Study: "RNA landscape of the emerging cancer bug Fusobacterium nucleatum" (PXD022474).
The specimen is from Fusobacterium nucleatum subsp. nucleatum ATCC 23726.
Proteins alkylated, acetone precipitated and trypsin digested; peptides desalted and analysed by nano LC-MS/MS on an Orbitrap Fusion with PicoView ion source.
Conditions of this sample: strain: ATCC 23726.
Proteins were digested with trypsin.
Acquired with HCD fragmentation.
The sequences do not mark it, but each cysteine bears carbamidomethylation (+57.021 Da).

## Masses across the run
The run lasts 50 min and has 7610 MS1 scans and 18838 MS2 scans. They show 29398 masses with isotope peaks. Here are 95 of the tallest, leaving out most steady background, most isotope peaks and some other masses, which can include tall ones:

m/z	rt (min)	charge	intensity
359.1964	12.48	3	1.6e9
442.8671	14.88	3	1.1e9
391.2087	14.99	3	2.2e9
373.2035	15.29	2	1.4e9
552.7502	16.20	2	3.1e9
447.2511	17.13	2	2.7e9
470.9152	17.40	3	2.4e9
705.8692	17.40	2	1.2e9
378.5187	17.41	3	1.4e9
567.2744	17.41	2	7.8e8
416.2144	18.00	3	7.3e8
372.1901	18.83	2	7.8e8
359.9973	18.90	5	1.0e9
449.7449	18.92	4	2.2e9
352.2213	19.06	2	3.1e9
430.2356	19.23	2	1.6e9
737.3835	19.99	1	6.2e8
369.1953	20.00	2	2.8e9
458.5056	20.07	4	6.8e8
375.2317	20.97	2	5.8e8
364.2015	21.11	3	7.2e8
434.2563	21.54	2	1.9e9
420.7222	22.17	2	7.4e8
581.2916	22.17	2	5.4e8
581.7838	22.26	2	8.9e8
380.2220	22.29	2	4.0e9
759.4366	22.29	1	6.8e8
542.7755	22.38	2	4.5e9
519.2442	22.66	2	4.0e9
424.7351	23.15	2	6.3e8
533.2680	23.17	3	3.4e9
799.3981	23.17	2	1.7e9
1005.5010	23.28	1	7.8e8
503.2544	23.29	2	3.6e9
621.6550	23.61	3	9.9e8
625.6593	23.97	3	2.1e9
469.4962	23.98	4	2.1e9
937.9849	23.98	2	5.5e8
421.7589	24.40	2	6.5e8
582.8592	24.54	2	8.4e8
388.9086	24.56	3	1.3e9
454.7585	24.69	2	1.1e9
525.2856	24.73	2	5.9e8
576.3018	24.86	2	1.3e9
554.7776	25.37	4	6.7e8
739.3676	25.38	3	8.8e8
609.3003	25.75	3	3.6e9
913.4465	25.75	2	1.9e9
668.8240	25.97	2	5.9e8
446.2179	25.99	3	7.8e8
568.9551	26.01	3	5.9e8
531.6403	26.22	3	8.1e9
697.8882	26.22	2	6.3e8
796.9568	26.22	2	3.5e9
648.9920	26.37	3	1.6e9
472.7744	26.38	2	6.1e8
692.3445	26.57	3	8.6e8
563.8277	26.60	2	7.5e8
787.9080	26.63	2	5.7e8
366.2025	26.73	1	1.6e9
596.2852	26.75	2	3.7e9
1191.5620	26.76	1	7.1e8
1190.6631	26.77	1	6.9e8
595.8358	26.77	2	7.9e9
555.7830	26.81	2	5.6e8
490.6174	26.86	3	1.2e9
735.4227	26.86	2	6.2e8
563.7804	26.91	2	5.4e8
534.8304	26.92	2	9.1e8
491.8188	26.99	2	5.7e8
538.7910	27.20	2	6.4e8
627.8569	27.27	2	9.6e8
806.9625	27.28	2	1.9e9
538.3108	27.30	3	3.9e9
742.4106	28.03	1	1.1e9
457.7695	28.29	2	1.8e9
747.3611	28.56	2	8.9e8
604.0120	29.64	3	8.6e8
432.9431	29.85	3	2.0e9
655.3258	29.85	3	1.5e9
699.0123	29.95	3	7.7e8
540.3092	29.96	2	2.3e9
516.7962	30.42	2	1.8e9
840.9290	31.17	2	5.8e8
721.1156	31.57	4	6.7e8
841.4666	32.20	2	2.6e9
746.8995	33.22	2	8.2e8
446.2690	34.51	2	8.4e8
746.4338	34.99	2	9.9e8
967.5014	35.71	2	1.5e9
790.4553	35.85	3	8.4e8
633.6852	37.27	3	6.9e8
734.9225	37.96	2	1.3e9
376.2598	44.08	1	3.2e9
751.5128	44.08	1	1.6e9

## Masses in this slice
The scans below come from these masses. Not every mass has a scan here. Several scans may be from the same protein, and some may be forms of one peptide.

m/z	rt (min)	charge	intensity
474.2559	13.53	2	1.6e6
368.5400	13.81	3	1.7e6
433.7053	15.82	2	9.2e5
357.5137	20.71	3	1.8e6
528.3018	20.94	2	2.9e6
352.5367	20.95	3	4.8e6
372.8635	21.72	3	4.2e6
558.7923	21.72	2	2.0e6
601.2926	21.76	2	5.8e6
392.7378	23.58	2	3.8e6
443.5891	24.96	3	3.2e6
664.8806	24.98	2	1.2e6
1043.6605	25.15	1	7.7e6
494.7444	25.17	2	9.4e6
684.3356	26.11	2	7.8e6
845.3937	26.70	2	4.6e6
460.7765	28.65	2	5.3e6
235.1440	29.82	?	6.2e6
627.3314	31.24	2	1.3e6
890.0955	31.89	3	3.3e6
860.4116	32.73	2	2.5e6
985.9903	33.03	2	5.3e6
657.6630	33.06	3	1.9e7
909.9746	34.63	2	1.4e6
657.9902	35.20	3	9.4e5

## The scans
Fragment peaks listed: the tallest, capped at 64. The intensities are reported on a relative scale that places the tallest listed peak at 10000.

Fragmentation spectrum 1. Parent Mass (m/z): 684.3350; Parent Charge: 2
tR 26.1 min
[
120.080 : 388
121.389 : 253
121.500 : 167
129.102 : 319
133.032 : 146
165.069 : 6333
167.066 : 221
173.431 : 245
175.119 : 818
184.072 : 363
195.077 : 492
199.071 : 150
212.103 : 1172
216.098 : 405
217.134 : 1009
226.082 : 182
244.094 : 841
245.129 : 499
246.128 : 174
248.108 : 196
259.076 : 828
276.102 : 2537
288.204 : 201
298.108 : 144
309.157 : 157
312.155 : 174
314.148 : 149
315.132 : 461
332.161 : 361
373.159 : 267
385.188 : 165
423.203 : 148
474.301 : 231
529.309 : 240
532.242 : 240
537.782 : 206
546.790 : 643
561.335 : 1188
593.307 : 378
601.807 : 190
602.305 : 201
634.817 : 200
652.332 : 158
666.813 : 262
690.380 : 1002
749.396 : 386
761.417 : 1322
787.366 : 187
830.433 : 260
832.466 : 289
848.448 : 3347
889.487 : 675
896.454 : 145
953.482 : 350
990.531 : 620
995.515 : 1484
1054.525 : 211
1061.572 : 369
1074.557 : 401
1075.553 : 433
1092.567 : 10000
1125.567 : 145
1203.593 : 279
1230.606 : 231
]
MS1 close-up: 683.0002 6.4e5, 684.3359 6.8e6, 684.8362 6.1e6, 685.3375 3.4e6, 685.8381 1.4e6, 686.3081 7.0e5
What each peak is:
120.080 imm. F
175.119 y1
212.103 b2-CH4SO
217.134 PF-CO internal
245.129 PF internal
248.108 a2
259.076 b2-NH3
276.102 b2
288.204 y2
309.157 b3-CH4SO
314.148 PFS-H2O internal
332.161 PFS internal
373.159 b3
474.301 y4
532.242 PFSAE internal
537.782 y10-H2O++
546.790 y10++
561.335 y5
601.807 y11-H2O++
602.305 y11-NH3++
652.332 parent-CH4SO++
690.380 y6
761.417 y7
830.433 y8-H2O
848.448 y8
995.515 y9
1074.557 y10-H2O
1075.553 y10-NH3
1092.567 y10
1203.593 y11-NH3
Peptide: M(ox)QPFSAESSVIR
Est. probability: 0.99
Also possible: none
Source protein: Lon protease (lon, Q8RHK0)
Looks chimeric with: NEATGFGVAVTM(ox)R/2 at m/z 684.83, with b2 244.094, b3 315.132, y3 423.203, y5 593.307, y7 749.396, y9 953.482, y11 1125.567

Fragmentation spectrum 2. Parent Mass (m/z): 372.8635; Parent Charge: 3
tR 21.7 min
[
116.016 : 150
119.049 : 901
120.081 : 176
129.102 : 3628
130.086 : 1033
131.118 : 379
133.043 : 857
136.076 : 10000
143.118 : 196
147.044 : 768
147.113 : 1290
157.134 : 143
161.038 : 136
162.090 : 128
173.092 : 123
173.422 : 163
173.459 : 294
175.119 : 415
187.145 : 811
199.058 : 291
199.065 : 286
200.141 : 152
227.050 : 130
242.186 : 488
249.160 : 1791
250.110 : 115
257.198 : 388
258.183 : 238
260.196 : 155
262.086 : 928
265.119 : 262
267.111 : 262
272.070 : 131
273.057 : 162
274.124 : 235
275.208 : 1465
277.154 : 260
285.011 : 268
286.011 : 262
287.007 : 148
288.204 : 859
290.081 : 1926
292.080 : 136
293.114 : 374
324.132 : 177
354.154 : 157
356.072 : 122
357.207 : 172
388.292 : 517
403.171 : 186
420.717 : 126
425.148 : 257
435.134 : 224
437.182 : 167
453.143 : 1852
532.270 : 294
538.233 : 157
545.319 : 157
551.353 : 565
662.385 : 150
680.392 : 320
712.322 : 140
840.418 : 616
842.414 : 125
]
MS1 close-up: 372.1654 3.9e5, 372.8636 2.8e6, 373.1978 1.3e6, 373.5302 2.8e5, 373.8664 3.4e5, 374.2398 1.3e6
What each peak is:
129.102 y1-H2O
130.086 y1-NH3
133.043 imm. C(cam)
136.076 imm. Y
147.113 y1
242.186 IK internal
249.160 a2
257.198 y2-H2O
258.183 y2-NH3
262.086 CE-CO internal
265.119 EY-CO internal
272.070 CE-H2O internal
274.124 IC internal
275.208 y2
277.154 b2
290.081 CE internal
293.114 EY internal
388.292 y3
420.717 y6++
435.134 CEY-H2O internal
437.182 b3
453.143 CEY internal
551.353 y4
662.385 y5-H2O
680.392 y5
840.418 y6
Peptide: YICEYIKK
Est. probability: 0.99
Also possible: none
Source protein: DegT/DnrJ/EryC1/StrS aminotransferase family protein (HMPREF0397_1958, D5RFH3)

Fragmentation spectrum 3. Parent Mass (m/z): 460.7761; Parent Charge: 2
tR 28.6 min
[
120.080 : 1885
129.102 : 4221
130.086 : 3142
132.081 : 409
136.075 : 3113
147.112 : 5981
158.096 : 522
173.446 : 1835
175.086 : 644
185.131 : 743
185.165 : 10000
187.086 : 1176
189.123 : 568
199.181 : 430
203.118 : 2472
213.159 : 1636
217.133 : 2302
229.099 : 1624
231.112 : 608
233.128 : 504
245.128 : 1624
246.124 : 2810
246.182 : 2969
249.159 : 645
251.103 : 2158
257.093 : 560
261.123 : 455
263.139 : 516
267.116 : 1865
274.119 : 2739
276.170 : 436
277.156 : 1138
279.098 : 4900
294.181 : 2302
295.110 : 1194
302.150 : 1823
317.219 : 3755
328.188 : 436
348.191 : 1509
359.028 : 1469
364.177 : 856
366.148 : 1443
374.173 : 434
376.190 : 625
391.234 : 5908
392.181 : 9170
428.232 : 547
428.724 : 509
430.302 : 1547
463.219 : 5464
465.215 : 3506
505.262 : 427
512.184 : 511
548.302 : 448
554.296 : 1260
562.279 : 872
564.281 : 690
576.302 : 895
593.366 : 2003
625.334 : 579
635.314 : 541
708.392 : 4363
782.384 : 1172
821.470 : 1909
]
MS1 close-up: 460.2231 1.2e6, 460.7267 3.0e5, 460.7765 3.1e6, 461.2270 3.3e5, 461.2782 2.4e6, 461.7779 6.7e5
What each peak is:
129.102 y1-H2O
130.086 y1-NH3
136.075 imm. Y
147.112 y1
185.165 a2
213.159 b2
246.182 y2
317.219 y3
328.188 b3
348.191 YLA internal
392.181 LDY internal
430.302 y4
463.219 DYLA internal
505.262 LDYL internal
593.366 y5
708.392 y6
821.470 y7
Peptide: VLDYLAVK
Est. probability: 0.95
Also possible: none
Source protein: Lon protease (lon, Q8RHK0)

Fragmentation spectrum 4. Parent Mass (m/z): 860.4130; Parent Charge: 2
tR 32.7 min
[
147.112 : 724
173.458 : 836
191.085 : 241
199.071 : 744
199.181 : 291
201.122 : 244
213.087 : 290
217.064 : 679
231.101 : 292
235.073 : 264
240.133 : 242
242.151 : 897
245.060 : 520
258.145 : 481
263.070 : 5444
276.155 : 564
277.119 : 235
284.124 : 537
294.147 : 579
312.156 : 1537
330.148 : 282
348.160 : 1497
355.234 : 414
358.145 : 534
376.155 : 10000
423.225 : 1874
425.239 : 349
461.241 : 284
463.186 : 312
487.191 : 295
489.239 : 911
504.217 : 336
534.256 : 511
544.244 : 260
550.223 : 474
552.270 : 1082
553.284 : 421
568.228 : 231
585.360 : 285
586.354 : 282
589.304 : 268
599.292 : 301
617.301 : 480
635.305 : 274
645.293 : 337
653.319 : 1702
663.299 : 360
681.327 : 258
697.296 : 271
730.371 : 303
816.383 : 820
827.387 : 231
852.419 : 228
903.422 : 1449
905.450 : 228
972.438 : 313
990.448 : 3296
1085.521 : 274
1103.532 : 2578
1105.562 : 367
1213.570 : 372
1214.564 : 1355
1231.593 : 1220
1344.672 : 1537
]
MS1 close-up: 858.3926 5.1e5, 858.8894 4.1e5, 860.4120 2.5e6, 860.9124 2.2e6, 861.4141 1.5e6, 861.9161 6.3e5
What each peak is:
147.112 y1
199.071 b2-CH4SO
213.087 TE-H2O internal
231.101 TE internal
235.073 a2
242.151 LQ internal
245.060 b2-H2O
258.145 y2-H2O
263.070 b2
276.155 y2
277.119 EF internal
312.156 b3-CH4SO
348.160 a3
355.234 ILQ internal
358.145 b3-H2O
376.155 b3
423.225 y3
425.239 b4-CH4SO
489.239 b4
534.256 y4-H2O
552.270 y4
589.304 a5
599.292 b5-H2O
617.301 b5
635.305 y5-H2O
653.319 y5
816.383 y6
903.422 y7
972.438 y8-H2O
990.448 y8
1085.521 y9-H2O
1103.532 y9
1213.570 y10-H2O
1214.564 y10-NH3
1231.593 y10
1344.672 y11
Peptide: M(ox)DILQLSSYTEFEK
Est. probability: 0.99
Also possible: none
Source protein: Lon protease (lon, Q8RHK0)

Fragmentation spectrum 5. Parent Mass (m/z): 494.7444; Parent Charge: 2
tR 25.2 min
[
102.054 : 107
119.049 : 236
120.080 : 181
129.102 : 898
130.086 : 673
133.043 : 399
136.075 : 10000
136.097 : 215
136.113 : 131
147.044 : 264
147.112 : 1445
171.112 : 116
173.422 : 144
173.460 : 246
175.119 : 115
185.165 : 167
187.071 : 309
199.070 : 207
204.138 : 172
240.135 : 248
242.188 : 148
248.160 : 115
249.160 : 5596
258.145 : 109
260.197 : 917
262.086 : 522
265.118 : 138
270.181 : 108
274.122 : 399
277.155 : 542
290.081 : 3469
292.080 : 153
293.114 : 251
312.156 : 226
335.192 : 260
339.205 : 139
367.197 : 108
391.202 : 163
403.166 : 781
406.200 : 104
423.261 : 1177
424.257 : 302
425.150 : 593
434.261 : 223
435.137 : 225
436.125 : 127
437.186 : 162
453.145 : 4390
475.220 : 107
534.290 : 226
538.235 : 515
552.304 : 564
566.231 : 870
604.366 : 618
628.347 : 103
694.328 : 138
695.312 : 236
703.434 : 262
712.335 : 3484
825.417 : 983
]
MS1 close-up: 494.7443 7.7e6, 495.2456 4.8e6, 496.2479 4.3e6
Compared with scan 2, the neutral mass is about 128.09 Da lighter. Shared peaks include scan 2's b2, b3 and y1. Shifted by that mass: scan 2's y3 to 260.197 (y2 here), y4 to 423.261 (y3 here), y5 to 552.304 (y4 here), y6 to 712.335 (y5 here).
What each peak is:
102.054 imm. E
129.102 y1-H2O
130.086 y1-NH3
133.043 imm. C(cam)
136.075 imm. Y
147.112 y1
242.188 y2-H2O
249.160 a2
260.197 y2
262.086 CE-CO internal
265.118 EY-CO internal
274.122 IC internal
277.155 b2
290.081 CE internal
293.114 EY internal
403.166 ICE internal
406.200 EYI internal
423.261 y3
435.137 CEY-H2O internal
437.186 b3
453.145 CEY internal
534.290 y4-H2O
538.235 a4
552.304 y4
566.231 b4
694.328 y5-H2O
695.312 y5-NH3
712.335 y5
825.417 y6
Peptide: YICEYIK
Est. probability: 0.99
Also possible: none
Source protein: DegT/DnrJ/EryC1/StrS aminotransferase family protein (HMPREF0397_1958, D5RFH3)

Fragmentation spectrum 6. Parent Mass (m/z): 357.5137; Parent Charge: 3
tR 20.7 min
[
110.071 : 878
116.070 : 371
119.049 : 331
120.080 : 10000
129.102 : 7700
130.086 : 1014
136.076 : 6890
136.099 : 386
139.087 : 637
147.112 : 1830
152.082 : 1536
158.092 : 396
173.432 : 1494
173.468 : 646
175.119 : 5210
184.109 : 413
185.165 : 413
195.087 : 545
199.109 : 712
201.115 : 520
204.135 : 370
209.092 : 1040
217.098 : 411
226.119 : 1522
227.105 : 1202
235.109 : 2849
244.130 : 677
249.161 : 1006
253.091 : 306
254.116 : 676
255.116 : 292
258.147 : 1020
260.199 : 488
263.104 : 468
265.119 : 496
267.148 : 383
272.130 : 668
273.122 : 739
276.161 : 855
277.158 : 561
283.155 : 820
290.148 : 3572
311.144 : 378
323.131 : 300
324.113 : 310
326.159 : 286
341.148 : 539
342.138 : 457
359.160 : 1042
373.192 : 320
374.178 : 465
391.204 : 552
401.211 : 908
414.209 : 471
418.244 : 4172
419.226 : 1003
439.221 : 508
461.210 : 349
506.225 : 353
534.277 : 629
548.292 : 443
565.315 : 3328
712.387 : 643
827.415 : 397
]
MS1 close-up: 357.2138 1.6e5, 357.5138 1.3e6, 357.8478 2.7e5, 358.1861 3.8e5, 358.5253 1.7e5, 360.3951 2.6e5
What each peak is:
120.080 imm. F
158.092 y1-NH3
175.119 y1
201.115 y3-NH3++
226.119 b2-H2O
227.105 b2-NH3
235.109 DF-CO internal
244.130 b2
263.104 DF internal
272.130 y2-H2O
273.122 y2-NH3
283.155 y4++
290.148 y2
341.148 b3-H2O
342.138 b3-NH3
359.160 b3
391.204 b6++
401.211 y3-NH3
414.209 y6++
418.244 y3
506.225 b4
548.292 y4-NH3
565.315 y4
712.387 y5
827.415 y6
Peptide: DKDFFKDR
Est. probability: 0.98
Also possible: none
Source protein: Lon protease (lon, Q8RHK0)

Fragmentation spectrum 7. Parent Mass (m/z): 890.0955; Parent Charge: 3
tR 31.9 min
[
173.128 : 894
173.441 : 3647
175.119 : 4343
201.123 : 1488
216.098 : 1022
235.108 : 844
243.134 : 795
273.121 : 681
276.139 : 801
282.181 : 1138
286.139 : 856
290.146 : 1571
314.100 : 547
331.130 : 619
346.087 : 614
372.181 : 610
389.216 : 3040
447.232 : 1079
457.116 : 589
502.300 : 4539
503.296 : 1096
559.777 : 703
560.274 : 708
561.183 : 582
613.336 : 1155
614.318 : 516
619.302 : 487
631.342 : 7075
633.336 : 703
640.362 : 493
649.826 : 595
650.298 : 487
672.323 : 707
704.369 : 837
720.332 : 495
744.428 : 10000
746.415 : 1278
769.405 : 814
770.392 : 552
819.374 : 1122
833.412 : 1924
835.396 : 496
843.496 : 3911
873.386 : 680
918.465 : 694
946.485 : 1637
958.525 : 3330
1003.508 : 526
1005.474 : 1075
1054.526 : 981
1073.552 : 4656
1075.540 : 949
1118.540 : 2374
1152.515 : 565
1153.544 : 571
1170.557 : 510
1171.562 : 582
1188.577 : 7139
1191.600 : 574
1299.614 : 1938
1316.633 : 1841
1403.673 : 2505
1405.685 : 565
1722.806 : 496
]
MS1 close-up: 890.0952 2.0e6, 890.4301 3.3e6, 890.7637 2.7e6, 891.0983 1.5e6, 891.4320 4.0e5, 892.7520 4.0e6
What each peak is:
173.128 a2
175.119 y1
201.123 b2
216.098 SQ internal
235.108 FS internal
243.134 EL internal
273.121 y2-NH3
276.139 M(ox)K internal
282.181 b3-H2O
286.139 LGD internal
290.146 y2
346.087 DDD internal
389.216 y3
447.232 b4
502.300 y4
559.777 b10++
560.274 b10++ 13C
613.336 y5-H2O
614.318 y5-NH3
631.342 y5
649.826 y11-H2O++
704.369 b6
744.428 y6
833.412 b7
843.496 y7
946.485 b8
958.525 y8
1003.508 b9
1073.552 y9
1118.540 b10
1170.557 y10-H2O
1171.562 y10-NH3
1188.577 y10
1299.614 y11-NH3
1316.633 y11
1403.673 y12
1722.806 y15
Peptide: ISVM(ox)KEELGDFSQDDDVIEIVDR
Est. probability: 0.99
Also possible: none
Source protein: Lon protease (lon, Q8RHK0)

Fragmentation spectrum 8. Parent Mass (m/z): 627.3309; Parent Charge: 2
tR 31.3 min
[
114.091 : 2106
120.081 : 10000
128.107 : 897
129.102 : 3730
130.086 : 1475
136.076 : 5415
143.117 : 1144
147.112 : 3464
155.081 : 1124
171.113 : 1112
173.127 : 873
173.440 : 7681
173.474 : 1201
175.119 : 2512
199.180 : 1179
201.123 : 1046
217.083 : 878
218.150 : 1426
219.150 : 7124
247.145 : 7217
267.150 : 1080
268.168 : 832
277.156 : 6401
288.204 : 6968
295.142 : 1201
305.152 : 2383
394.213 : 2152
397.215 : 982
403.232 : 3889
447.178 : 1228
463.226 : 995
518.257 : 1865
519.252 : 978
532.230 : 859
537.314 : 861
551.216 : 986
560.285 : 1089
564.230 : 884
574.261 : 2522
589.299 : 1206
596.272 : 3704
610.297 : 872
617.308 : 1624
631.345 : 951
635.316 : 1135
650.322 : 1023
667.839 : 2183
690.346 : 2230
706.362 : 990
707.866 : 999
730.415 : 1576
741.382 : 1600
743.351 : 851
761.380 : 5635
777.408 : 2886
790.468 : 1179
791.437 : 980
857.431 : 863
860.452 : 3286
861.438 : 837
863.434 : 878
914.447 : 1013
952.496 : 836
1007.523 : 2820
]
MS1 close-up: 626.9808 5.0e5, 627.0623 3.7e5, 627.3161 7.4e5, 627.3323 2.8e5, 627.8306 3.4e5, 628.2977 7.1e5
What each peak is:
120.081 imm. F
143.117 VA-CO internal
171.113 VA internal
175.119 y1
219.150 a2
247.145 b2
267.150 FF-CO internal
288.204 y2
295.142 FF internal
394.213 b3
403.232 y3
518.257 y4
589.299 y5
690.346 y6
761.380 y7
860.452 y8
1007.523 y9
Peptide: VFFVATAN(deam)DLR
Est. probability: 0.99
Also possible: none
Source protein: Lon protease (lon, Q8RHK0)

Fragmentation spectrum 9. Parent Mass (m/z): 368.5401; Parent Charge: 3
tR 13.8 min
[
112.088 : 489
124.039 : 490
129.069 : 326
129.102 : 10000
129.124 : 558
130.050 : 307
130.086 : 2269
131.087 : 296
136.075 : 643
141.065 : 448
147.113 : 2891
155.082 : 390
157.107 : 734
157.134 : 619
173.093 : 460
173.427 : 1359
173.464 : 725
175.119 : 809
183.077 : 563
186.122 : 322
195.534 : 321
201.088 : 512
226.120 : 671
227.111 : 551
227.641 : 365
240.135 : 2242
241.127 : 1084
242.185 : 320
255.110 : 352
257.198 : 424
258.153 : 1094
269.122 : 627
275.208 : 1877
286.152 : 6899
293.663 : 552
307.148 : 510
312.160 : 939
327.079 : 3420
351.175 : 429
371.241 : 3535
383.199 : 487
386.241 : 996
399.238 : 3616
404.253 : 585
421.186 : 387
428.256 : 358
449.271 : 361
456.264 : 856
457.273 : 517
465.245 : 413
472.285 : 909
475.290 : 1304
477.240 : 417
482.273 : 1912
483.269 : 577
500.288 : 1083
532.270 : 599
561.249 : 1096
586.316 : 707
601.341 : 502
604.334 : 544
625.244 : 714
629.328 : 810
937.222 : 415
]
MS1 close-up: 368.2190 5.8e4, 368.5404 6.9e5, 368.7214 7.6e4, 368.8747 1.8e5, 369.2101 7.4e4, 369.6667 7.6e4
What each peak is:
112.088 imm. R-NH3
129.102 y1-H2O
130.086 y1-NH3
147.113 y1
173.093 EA-CO internal
183.077 EA-H2O internal
201.088 EA internal
257.198 y2-H2O
258.153 a2
269.122 b2-NH3
275.208 y2
286.152 b2
293.663 y5-H2O++
371.241 a3
386.241 y3-H2O
399.238 b3
404.253 y3
457.273 y4-H2O
475.290 y4
482.273 b4-H2O
500.288 b4
586.316 y5-H2O
604.334 y5
629.328 b5
Peptide: RELTEAEKK
Est. probability: 0.99
Also possible: none
Source protein: MORN repeat protein (HMPREF0397_2085, D5RFV0)

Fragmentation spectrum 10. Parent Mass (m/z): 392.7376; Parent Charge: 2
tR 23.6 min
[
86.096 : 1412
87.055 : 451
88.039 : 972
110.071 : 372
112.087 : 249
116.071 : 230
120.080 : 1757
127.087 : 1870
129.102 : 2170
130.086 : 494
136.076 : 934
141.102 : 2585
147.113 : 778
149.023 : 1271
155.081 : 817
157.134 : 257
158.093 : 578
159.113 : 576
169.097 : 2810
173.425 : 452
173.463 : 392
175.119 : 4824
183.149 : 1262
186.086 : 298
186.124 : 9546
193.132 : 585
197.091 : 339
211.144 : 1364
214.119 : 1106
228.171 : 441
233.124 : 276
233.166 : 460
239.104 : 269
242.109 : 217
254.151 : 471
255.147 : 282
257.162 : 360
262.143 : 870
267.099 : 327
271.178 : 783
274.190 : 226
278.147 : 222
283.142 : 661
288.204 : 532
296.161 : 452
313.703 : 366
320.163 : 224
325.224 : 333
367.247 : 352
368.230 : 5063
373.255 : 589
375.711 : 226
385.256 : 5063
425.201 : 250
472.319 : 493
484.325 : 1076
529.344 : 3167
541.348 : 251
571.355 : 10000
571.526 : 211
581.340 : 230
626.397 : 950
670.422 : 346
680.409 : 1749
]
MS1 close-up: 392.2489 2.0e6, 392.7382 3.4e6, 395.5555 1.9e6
What each peak is:
86.096 imm. L/I
87.055 a1
112.087 imm. R-NH3
158.093 y1-NH3
175.119 y1
183.149 PL-CO internal
186.124 a2
197.091 b2-NH3
211.144 PL internal
214.119 b2
271.178 y2-NH3
283.142 b3-H2O
288.204 y2
367.247 y3-H2O
368.230 y3-NH3
385.256 y3
484.325 y4
571.355 y5
670.422 y6
Peptide: NVSVPLR
Est. probability: 0.99
Also possible: none
Source protein: a variant or close relative of Lon protease (lon, Q8RHK0)

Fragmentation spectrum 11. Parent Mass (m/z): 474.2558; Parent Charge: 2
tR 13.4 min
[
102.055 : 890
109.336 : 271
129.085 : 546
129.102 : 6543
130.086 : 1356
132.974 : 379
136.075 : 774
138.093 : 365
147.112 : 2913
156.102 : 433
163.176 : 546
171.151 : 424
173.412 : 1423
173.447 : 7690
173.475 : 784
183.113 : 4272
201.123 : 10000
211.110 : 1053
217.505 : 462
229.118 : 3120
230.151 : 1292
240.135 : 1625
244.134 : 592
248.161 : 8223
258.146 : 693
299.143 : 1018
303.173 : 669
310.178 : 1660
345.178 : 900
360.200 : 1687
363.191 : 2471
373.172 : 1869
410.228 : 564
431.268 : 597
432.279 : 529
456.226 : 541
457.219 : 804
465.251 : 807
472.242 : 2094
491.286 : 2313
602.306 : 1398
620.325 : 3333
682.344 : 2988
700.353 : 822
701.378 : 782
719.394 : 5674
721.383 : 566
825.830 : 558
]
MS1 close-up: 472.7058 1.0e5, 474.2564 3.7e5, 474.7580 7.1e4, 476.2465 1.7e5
What each peak is:
102.055 a1
129.102 y1-H2O
130.086 y1-NH3
147.112 y1
201.123 a2
211.110 b2-H2O
229.118 b2
230.151 y2-H2O
240.135 EK-H2O internal
248.161 y2
258.146 EK internal
310.178 b3-H2O
345.178 y3-H2O
360.200 y6++
363.191 y3
373.172 EKD internal
465.251 parent-H2O++
472.242 VEKD internal
491.286 y4
620.325 y5
682.344 b6-H2O
700.353 b6
701.378 y6-H2O
719.394 y6
Peptide: EVVEKDTK
Est. probability: 0.99
Also possible: none
Source protein: Lon protease (lon, Q8RHK0)

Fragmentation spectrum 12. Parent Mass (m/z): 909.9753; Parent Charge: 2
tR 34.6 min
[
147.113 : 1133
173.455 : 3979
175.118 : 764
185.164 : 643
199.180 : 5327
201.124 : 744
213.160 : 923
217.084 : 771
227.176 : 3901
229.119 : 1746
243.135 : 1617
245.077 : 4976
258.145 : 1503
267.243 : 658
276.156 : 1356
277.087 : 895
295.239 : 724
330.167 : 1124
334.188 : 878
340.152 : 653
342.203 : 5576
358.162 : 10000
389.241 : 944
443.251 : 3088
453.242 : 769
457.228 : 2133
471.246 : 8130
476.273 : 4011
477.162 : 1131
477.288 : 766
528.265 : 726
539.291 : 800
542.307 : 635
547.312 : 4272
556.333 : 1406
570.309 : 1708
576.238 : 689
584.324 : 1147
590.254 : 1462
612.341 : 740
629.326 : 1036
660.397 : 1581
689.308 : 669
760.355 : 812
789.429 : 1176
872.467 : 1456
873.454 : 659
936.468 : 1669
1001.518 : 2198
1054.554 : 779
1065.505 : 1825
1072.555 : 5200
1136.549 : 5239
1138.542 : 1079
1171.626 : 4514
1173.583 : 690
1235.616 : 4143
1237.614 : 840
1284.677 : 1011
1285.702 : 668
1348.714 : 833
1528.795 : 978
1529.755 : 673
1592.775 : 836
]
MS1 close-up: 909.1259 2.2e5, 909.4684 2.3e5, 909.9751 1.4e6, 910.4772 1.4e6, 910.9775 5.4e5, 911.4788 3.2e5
What each peak is:
147.113 y1
185.164 IV-CO internal
199.180 a2
201.124 SL internal
213.160 IV internal
217.084 DE-CO internal
227.176 b2
229.119 LD internal
243.135 EI internal
245.077 DE internal
258.145 y2-H2O
276.156 y2
277.087 EM(ox) internal
330.167 SLE internal
340.152 LDE-H2O internal
342.203 b3
358.162 LDE internal
389.241 y3
443.251 a4
453.242 b4-H2O
457.228 DEIV internal
471.246 b4
476.273 y4
477.162 AEM(ox)E internal
547.312 y5
556.333 a5
584.324 b5
660.397 y6
789.429 y7
936.468 y8
1001.518 y9-CH4SO
1065.505 y9
1072.555 y10-CH4SO
1136.549 y10
1171.626 y11-CH4SO
1235.616 y11
1348.714 y12
1592.775 y14
Peptide: ILDEIVAEM(ox)EIASLEK
Est. probability: 0.99
Also possible: none
Source protein: Lon protease (lon, Q8RHK0)

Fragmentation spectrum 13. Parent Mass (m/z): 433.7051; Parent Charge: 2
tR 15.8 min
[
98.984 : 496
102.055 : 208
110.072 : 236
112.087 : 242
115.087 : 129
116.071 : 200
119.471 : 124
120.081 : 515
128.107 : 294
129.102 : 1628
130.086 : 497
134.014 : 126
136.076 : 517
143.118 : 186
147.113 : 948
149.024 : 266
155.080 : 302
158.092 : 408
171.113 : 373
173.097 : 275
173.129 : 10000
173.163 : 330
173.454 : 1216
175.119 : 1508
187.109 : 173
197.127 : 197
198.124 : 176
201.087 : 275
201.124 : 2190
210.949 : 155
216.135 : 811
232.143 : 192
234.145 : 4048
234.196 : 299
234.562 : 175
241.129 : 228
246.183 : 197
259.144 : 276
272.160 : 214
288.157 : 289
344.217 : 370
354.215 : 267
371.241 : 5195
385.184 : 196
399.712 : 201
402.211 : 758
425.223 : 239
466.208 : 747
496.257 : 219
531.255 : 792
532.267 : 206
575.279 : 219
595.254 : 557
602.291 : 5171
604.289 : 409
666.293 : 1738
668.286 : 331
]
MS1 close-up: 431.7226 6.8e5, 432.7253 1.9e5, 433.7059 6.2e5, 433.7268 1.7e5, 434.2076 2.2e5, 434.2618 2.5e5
What each peak is:
102.055 imm. E
112.087 imm. R-NH3
158.092 y1-NH3
173.129 a2
175.119 y1
201.124 b2
232.143 y2
272.160 b3
402.211 y4-CH4SO
466.208 y4
531.255 y5-CH4SO
595.254 y5
602.291 y6-CH4SO
666.293 y6
Peptide: SIAESM(ox)GR
Est. probability: 0.95
Also possible: none
Source protein: Lon protease (lon, Q8RHK0)

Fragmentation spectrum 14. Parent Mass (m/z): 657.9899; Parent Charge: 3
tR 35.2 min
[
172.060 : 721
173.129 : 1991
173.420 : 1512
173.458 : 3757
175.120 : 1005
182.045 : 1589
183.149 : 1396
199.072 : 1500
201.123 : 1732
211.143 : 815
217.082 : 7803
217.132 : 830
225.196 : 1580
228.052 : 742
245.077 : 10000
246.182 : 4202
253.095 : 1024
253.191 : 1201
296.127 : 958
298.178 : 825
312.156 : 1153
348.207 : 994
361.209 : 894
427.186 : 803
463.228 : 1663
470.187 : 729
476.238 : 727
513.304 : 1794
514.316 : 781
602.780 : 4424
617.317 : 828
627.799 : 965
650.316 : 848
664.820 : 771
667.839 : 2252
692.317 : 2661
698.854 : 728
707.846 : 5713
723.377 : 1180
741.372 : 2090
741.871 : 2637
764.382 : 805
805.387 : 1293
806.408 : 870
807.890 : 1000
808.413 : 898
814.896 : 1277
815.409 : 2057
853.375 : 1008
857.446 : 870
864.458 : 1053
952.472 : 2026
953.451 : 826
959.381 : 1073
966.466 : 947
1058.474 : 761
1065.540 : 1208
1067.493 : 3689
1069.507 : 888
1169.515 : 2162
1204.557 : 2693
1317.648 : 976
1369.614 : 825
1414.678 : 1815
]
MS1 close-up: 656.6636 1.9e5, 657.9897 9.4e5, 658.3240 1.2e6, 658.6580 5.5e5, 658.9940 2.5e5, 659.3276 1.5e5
What each peak is:
173.129 IS-CO internal
183.149 LP-CO internal
201.123 IS internal
211.143 LP internal
217.082 a2
228.052 b2-NH3
245.077 b2
246.182 y2
253.095 HD internal
298.178 SLP internal
348.207 PLH internal
361.209 y3
427.186 b4-H2O
476.238 y4
602.780 y10++
650.316 y11-H2O++
692.317 y6
698.854 y12-H2O++
707.846 y12++
764.382 y13++
805.387 y7
807.890 y14++
864.458 y15++
952.472 y8
1067.493 y9
1204.557 y10
1317.648 y11
1414.678 y12
Peptide: N(deam)EISLPLHDFLSEDDVK
Est. probability: 0.80
Also possible: none
Source protein: DegT/DnrJ/EryC1/StrS aminotransferase family protein (HMPREF0397_1958, D5RFH3), if the peptide is right

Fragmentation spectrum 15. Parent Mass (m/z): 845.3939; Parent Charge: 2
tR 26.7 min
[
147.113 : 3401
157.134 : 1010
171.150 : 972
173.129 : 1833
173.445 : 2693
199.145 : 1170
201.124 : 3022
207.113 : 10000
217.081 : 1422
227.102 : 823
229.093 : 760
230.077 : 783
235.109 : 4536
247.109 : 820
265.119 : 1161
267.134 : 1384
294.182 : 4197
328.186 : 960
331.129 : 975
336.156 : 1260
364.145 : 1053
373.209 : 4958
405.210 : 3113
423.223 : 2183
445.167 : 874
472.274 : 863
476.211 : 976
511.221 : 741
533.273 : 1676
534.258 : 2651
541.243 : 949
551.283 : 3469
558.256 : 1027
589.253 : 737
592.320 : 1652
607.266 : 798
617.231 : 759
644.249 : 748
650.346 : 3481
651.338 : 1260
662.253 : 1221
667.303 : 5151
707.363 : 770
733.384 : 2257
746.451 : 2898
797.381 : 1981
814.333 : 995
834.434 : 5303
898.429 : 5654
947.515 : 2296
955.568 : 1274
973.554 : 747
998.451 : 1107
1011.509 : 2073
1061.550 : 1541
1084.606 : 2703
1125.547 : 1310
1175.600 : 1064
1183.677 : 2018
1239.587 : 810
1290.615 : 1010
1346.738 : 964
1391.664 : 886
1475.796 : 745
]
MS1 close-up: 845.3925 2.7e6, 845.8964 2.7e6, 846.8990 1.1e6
What each peak is:
147.113 y1
207.113 a2
217.081 TD internal
229.093 NN internal
230.077 DN internal
235.109 b2
247.109 M(ox)V internal
265.119 YT internal
294.182 y2
336.156 b3
405.210 y3-H2O
423.223 y3
445.167 TDNN internal
533.273 y4-H2O
534.258 y4-NH3
551.283 y4
650.346 y5
662.253 b6-NH3
733.384 y6-CH4SO
797.381 y6
834.434 y7-CH4SO
898.429 y7
947.515 y8-CH4SO
1011.509 y8
1125.547 y9
1175.600 y10-CH4SO
1239.587 y10
Peptide: AYTDNNLTM(ox)VQEFK
Est. probability: 0.99
Also possible: none
Source protein: MORN repeat protein (HMPREF0397_2085, D5RFV0)

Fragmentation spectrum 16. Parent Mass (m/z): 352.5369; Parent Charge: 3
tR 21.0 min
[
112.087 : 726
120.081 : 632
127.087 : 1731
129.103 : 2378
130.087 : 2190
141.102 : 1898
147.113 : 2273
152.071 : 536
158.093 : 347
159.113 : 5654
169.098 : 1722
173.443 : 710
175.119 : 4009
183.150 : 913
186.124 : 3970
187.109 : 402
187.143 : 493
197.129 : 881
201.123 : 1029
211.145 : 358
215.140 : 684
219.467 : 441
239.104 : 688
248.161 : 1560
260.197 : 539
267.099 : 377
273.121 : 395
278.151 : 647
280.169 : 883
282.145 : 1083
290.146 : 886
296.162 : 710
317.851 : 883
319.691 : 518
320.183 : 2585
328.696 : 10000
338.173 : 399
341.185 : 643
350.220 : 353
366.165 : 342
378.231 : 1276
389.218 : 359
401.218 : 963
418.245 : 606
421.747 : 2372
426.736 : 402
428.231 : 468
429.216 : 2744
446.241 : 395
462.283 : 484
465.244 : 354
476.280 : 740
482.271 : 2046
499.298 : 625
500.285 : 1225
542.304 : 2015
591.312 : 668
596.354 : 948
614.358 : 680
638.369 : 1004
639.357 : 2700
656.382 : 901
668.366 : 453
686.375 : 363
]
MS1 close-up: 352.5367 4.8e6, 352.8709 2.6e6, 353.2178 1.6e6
What each peak is:
112.087 imm. R-NH3
158.093 y1-NH3
159.113 VS-CO internal
169.098 VS-H2O internal
175.119 y1
183.150 PL-CO internal
186.124 a2
187.109 VS internal
197.129 VP internal
211.145 PL internal
273.121 y2-NH3
280.169 y4++
290.146 y2
319.691 y5-H2O++
320.183 y5-NH3++
328.696 y5++
378.231 y6++
421.747 y7++
429.216 y3-NH3
482.271 PLRD internal
542.304 y4-NH3
638.369 y5-H2O
639.357 y5-NH3
656.382 y5
Peptide: NVSVPLRDR
Est. probability: 0.99
Also possible: none
Source protein: a variant or close relative of Lon protease (lon, Q8RHK0)

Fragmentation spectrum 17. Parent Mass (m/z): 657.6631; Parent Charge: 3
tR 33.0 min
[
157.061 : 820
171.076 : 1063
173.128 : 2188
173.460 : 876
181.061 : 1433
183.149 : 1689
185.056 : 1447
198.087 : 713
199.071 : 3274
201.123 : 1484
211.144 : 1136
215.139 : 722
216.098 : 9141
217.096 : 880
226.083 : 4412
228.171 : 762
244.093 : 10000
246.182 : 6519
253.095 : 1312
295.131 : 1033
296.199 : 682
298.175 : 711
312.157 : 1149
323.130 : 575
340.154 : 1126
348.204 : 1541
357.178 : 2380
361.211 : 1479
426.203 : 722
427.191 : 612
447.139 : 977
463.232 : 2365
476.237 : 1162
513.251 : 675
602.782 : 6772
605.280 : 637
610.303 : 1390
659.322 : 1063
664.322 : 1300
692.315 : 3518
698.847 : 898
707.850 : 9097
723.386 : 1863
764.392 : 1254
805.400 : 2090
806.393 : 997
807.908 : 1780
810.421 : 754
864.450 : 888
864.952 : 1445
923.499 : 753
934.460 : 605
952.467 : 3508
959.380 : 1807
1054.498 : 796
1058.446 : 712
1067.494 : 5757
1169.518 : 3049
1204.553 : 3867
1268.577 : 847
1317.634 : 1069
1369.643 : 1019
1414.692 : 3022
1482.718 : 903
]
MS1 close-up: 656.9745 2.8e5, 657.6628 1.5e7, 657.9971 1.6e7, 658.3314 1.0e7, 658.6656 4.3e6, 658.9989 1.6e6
What each peak is:
173.128 IS-CO internal
183.149 LP-CO internal
201.123 IS internal
211.144 LP internal
216.098 a2
226.083 b2-H2O
228.171 y2-H2O
244.093 b2
246.182 y2
253.095 HD internal
340.154 b3-NH3
348.204 PLH internal
357.178 b3
361.211 y3
426.203 b4-H2O
447.139 SEDD internal
463.232 PLHD internal
476.237 y4
513.251 LHDF internal
602.782 y10++
605.280 y5
610.303 PLHDF internal
659.322 y11++
692.315 y6
698.847 y12-H2O++
707.850 y12++
723.386 PLHDFL internal
764.392 y13++
805.400 y7
807.908 y14++
864.450 y15++
864.952 y15++ 13C
934.460 y8-H2O
952.467 y8
1067.494 y9
1204.553 y10
1317.634 y11
1414.692 y12
Peptide: NEISLPLHDFLSEDDVK
Est. probability: 0.99
Also possible: none
Source protein: DegT/DnrJ/EryC1/StrS aminotransferase family protein (HMPREF0397_1958, D5RFH3)

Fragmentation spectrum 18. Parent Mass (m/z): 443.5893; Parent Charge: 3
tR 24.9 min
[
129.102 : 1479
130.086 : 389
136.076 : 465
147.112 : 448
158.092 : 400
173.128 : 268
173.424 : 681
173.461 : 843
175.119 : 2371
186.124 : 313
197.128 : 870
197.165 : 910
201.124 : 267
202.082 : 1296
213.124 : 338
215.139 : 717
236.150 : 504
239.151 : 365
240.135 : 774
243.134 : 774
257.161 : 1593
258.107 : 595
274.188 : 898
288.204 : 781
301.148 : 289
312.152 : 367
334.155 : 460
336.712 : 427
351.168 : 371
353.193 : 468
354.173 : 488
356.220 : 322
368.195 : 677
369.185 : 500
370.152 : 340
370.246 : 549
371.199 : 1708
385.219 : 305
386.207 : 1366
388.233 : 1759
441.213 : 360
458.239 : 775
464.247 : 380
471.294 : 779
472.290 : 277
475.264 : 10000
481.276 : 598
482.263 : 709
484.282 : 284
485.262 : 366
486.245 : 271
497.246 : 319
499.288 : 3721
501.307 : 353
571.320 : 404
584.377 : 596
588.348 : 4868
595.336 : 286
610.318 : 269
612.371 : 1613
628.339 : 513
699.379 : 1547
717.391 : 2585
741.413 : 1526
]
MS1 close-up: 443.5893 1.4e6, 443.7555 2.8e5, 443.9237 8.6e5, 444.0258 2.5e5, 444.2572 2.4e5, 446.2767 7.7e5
What each peak is:
158.092 y1-NH3
173.128 IS-CO internal
175.119 y1
201.124 IS internal
202.082 SN internal
215.139 EI-CO internal
239.151 b2-H2O
240.135 b2-NH3
243.134 EI internal
257.161 b2
258.107 QE internal
274.188 y2
356.220 EIL internal
368.195 b3-H2O
371.199 y3-NH3
386.207 b3
388.233 y3
458.239 y4-NH3
471.294 a4
472.290 y8++
475.264 y4
481.276 b4-H2O
482.263 b4-NH3
485.262 EILE internal
499.288 b4
571.320 y5-NH3
584.377 a5
588.348 y5
612.371 b5
699.379 y6-H2O
717.391 y6
741.413 b6
Peptide: KQEILEISNVR
Est. probability: 0.99
Also possible: none
Source protein: Lon protease (lon, Q8RHK0)

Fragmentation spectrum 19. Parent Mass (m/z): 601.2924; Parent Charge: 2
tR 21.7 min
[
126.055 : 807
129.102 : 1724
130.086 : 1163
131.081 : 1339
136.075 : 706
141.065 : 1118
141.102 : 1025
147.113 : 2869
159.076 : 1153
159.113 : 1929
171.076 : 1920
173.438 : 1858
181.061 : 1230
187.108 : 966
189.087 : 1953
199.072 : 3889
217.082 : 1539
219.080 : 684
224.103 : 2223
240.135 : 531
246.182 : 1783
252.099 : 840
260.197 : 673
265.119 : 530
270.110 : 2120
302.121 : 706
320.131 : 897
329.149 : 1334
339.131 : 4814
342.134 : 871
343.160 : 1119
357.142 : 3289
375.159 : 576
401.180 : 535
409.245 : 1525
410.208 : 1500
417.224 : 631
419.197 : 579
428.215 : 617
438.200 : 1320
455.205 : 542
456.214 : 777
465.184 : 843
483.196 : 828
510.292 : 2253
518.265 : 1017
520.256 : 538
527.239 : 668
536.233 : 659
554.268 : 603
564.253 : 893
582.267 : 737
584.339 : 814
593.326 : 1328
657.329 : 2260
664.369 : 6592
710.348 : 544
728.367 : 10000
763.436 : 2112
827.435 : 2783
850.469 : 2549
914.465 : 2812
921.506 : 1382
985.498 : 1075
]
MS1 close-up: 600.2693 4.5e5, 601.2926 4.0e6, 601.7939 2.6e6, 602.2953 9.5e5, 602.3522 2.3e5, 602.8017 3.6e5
What each peak is:
129.102 y1-H2O
130.086 y1-NH3
131.081 SA-CO internal
136.075 imm. Y
141.065 SA-H2O internal
147.113 y1
159.076 SA internal
159.113 SV-CO internal
187.108 SV internal
189.087 a2
199.072 b2-H2O
217.082 b2
219.080 AM(ox) internal
246.182 y2
265.119 TY internal
270.110 b3-H2O
320.131 AM(ox)T internal
357.142 b4-H2O
409.245 y3
419.197 VAM(ox)T internal
456.214 b5-H2O
510.292 y4
593.326 y5-CH4SO
657.329 y5
664.369 y6-CH4SO
710.348 y6-H2O
728.367 y6
763.436 y7-CH4SO
827.435 y7
850.469 y8-CH4SO
914.465 y8
921.506 y9-CH4SO
985.498 y9
Peptide: ESASVAM(ox)TYVK
Est. probability: 0.99
Also possible: none
Source protein: Lon protease (lon, Q8RHK0)

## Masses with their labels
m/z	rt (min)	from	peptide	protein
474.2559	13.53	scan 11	EVVEKDTK	lon
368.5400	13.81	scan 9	RELTEAEKK	MORN repeat protein (D5RFV0)
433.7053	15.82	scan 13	SIAESM(ox)GR	lon
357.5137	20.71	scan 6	DKDFFKDR	lon
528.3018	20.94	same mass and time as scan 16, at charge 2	NVSVPLRDR	a variant or close relative of lon
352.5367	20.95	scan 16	NVSVPLRDR	a variant or close relative of lon
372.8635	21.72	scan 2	YICEYIKK	DegT/DnrJ/EryC1/StrS aminotransferase family protein (D5RFH3)
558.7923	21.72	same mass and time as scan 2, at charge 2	YICEYIKK	DegT/DnrJ/EryC1/StrS aminotransferase family protein (D5RFH3)
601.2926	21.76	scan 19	ESASVAM(ox)TYVK	lon
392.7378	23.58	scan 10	NVSVPLR	a variant or close relative of lon
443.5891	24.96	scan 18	KQEILEISNVR	lon
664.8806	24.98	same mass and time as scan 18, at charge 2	KQEILEISNVR	lon
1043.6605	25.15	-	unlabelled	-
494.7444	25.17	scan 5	YICEYIK	DegT/DnrJ/EryC1/StrS aminotransferase family protein (D5RFH3)
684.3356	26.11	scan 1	M(ox)QPFSAESSVIR	lon
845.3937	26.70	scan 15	AYTDNNLTM(ox)VQEFK	MORN repeat protein (D5RFV0)
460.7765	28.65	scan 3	VLDYLAVK	lon
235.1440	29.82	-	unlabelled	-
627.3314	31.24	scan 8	VFFVATAN(deam)DLR	lon
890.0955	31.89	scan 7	ISVM(ox)KEELGDFSQDDDVIEIVDR	lon
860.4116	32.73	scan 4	M(ox)DILQLSSYTEFEK	lon
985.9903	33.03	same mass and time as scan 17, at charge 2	NEISLPLHDFLSEDDVK	DegT/DnrJ/EryC1/StrS aminotransferase family protein (D5RFH3)
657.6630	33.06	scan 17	NEISLPLHDFLSEDDVK	DegT/DnrJ/EryC1/StrS aminotransferase family protein (D5RFH3)
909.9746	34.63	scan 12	ILDEIVAEM(ox)EIASLEK	lon
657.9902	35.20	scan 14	N(deam)EISLPLHDFLSEDDVK (uncertain)	DegT/DnrJ/EryC1/StrS aminotransferase family protein (D5RFH3), if the peptide is right

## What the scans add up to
- Scans 1, 3, 4, 6, 7, 8, 10, 11, 12, 13, 16, 18 and 19: 13 peptides of Lon protease (lon, Q8RHK0) or of its close relatives.
- Scans 2, 5 and 17: 3 peptides of DegT/DnrJ/EryC1/StrS aminotransferase family protein (HMPREF0397_1958, D5RFH3). These scans cover residues 383-407 of its 409 residues. Scan 14 may belong here too.
- Scans 9 and 15: 2 peptides of MORN repeat protein (HMPREF0397_2085, D5RFV0). These scans cover residues 170-178 and 203-216 of its 343 residues.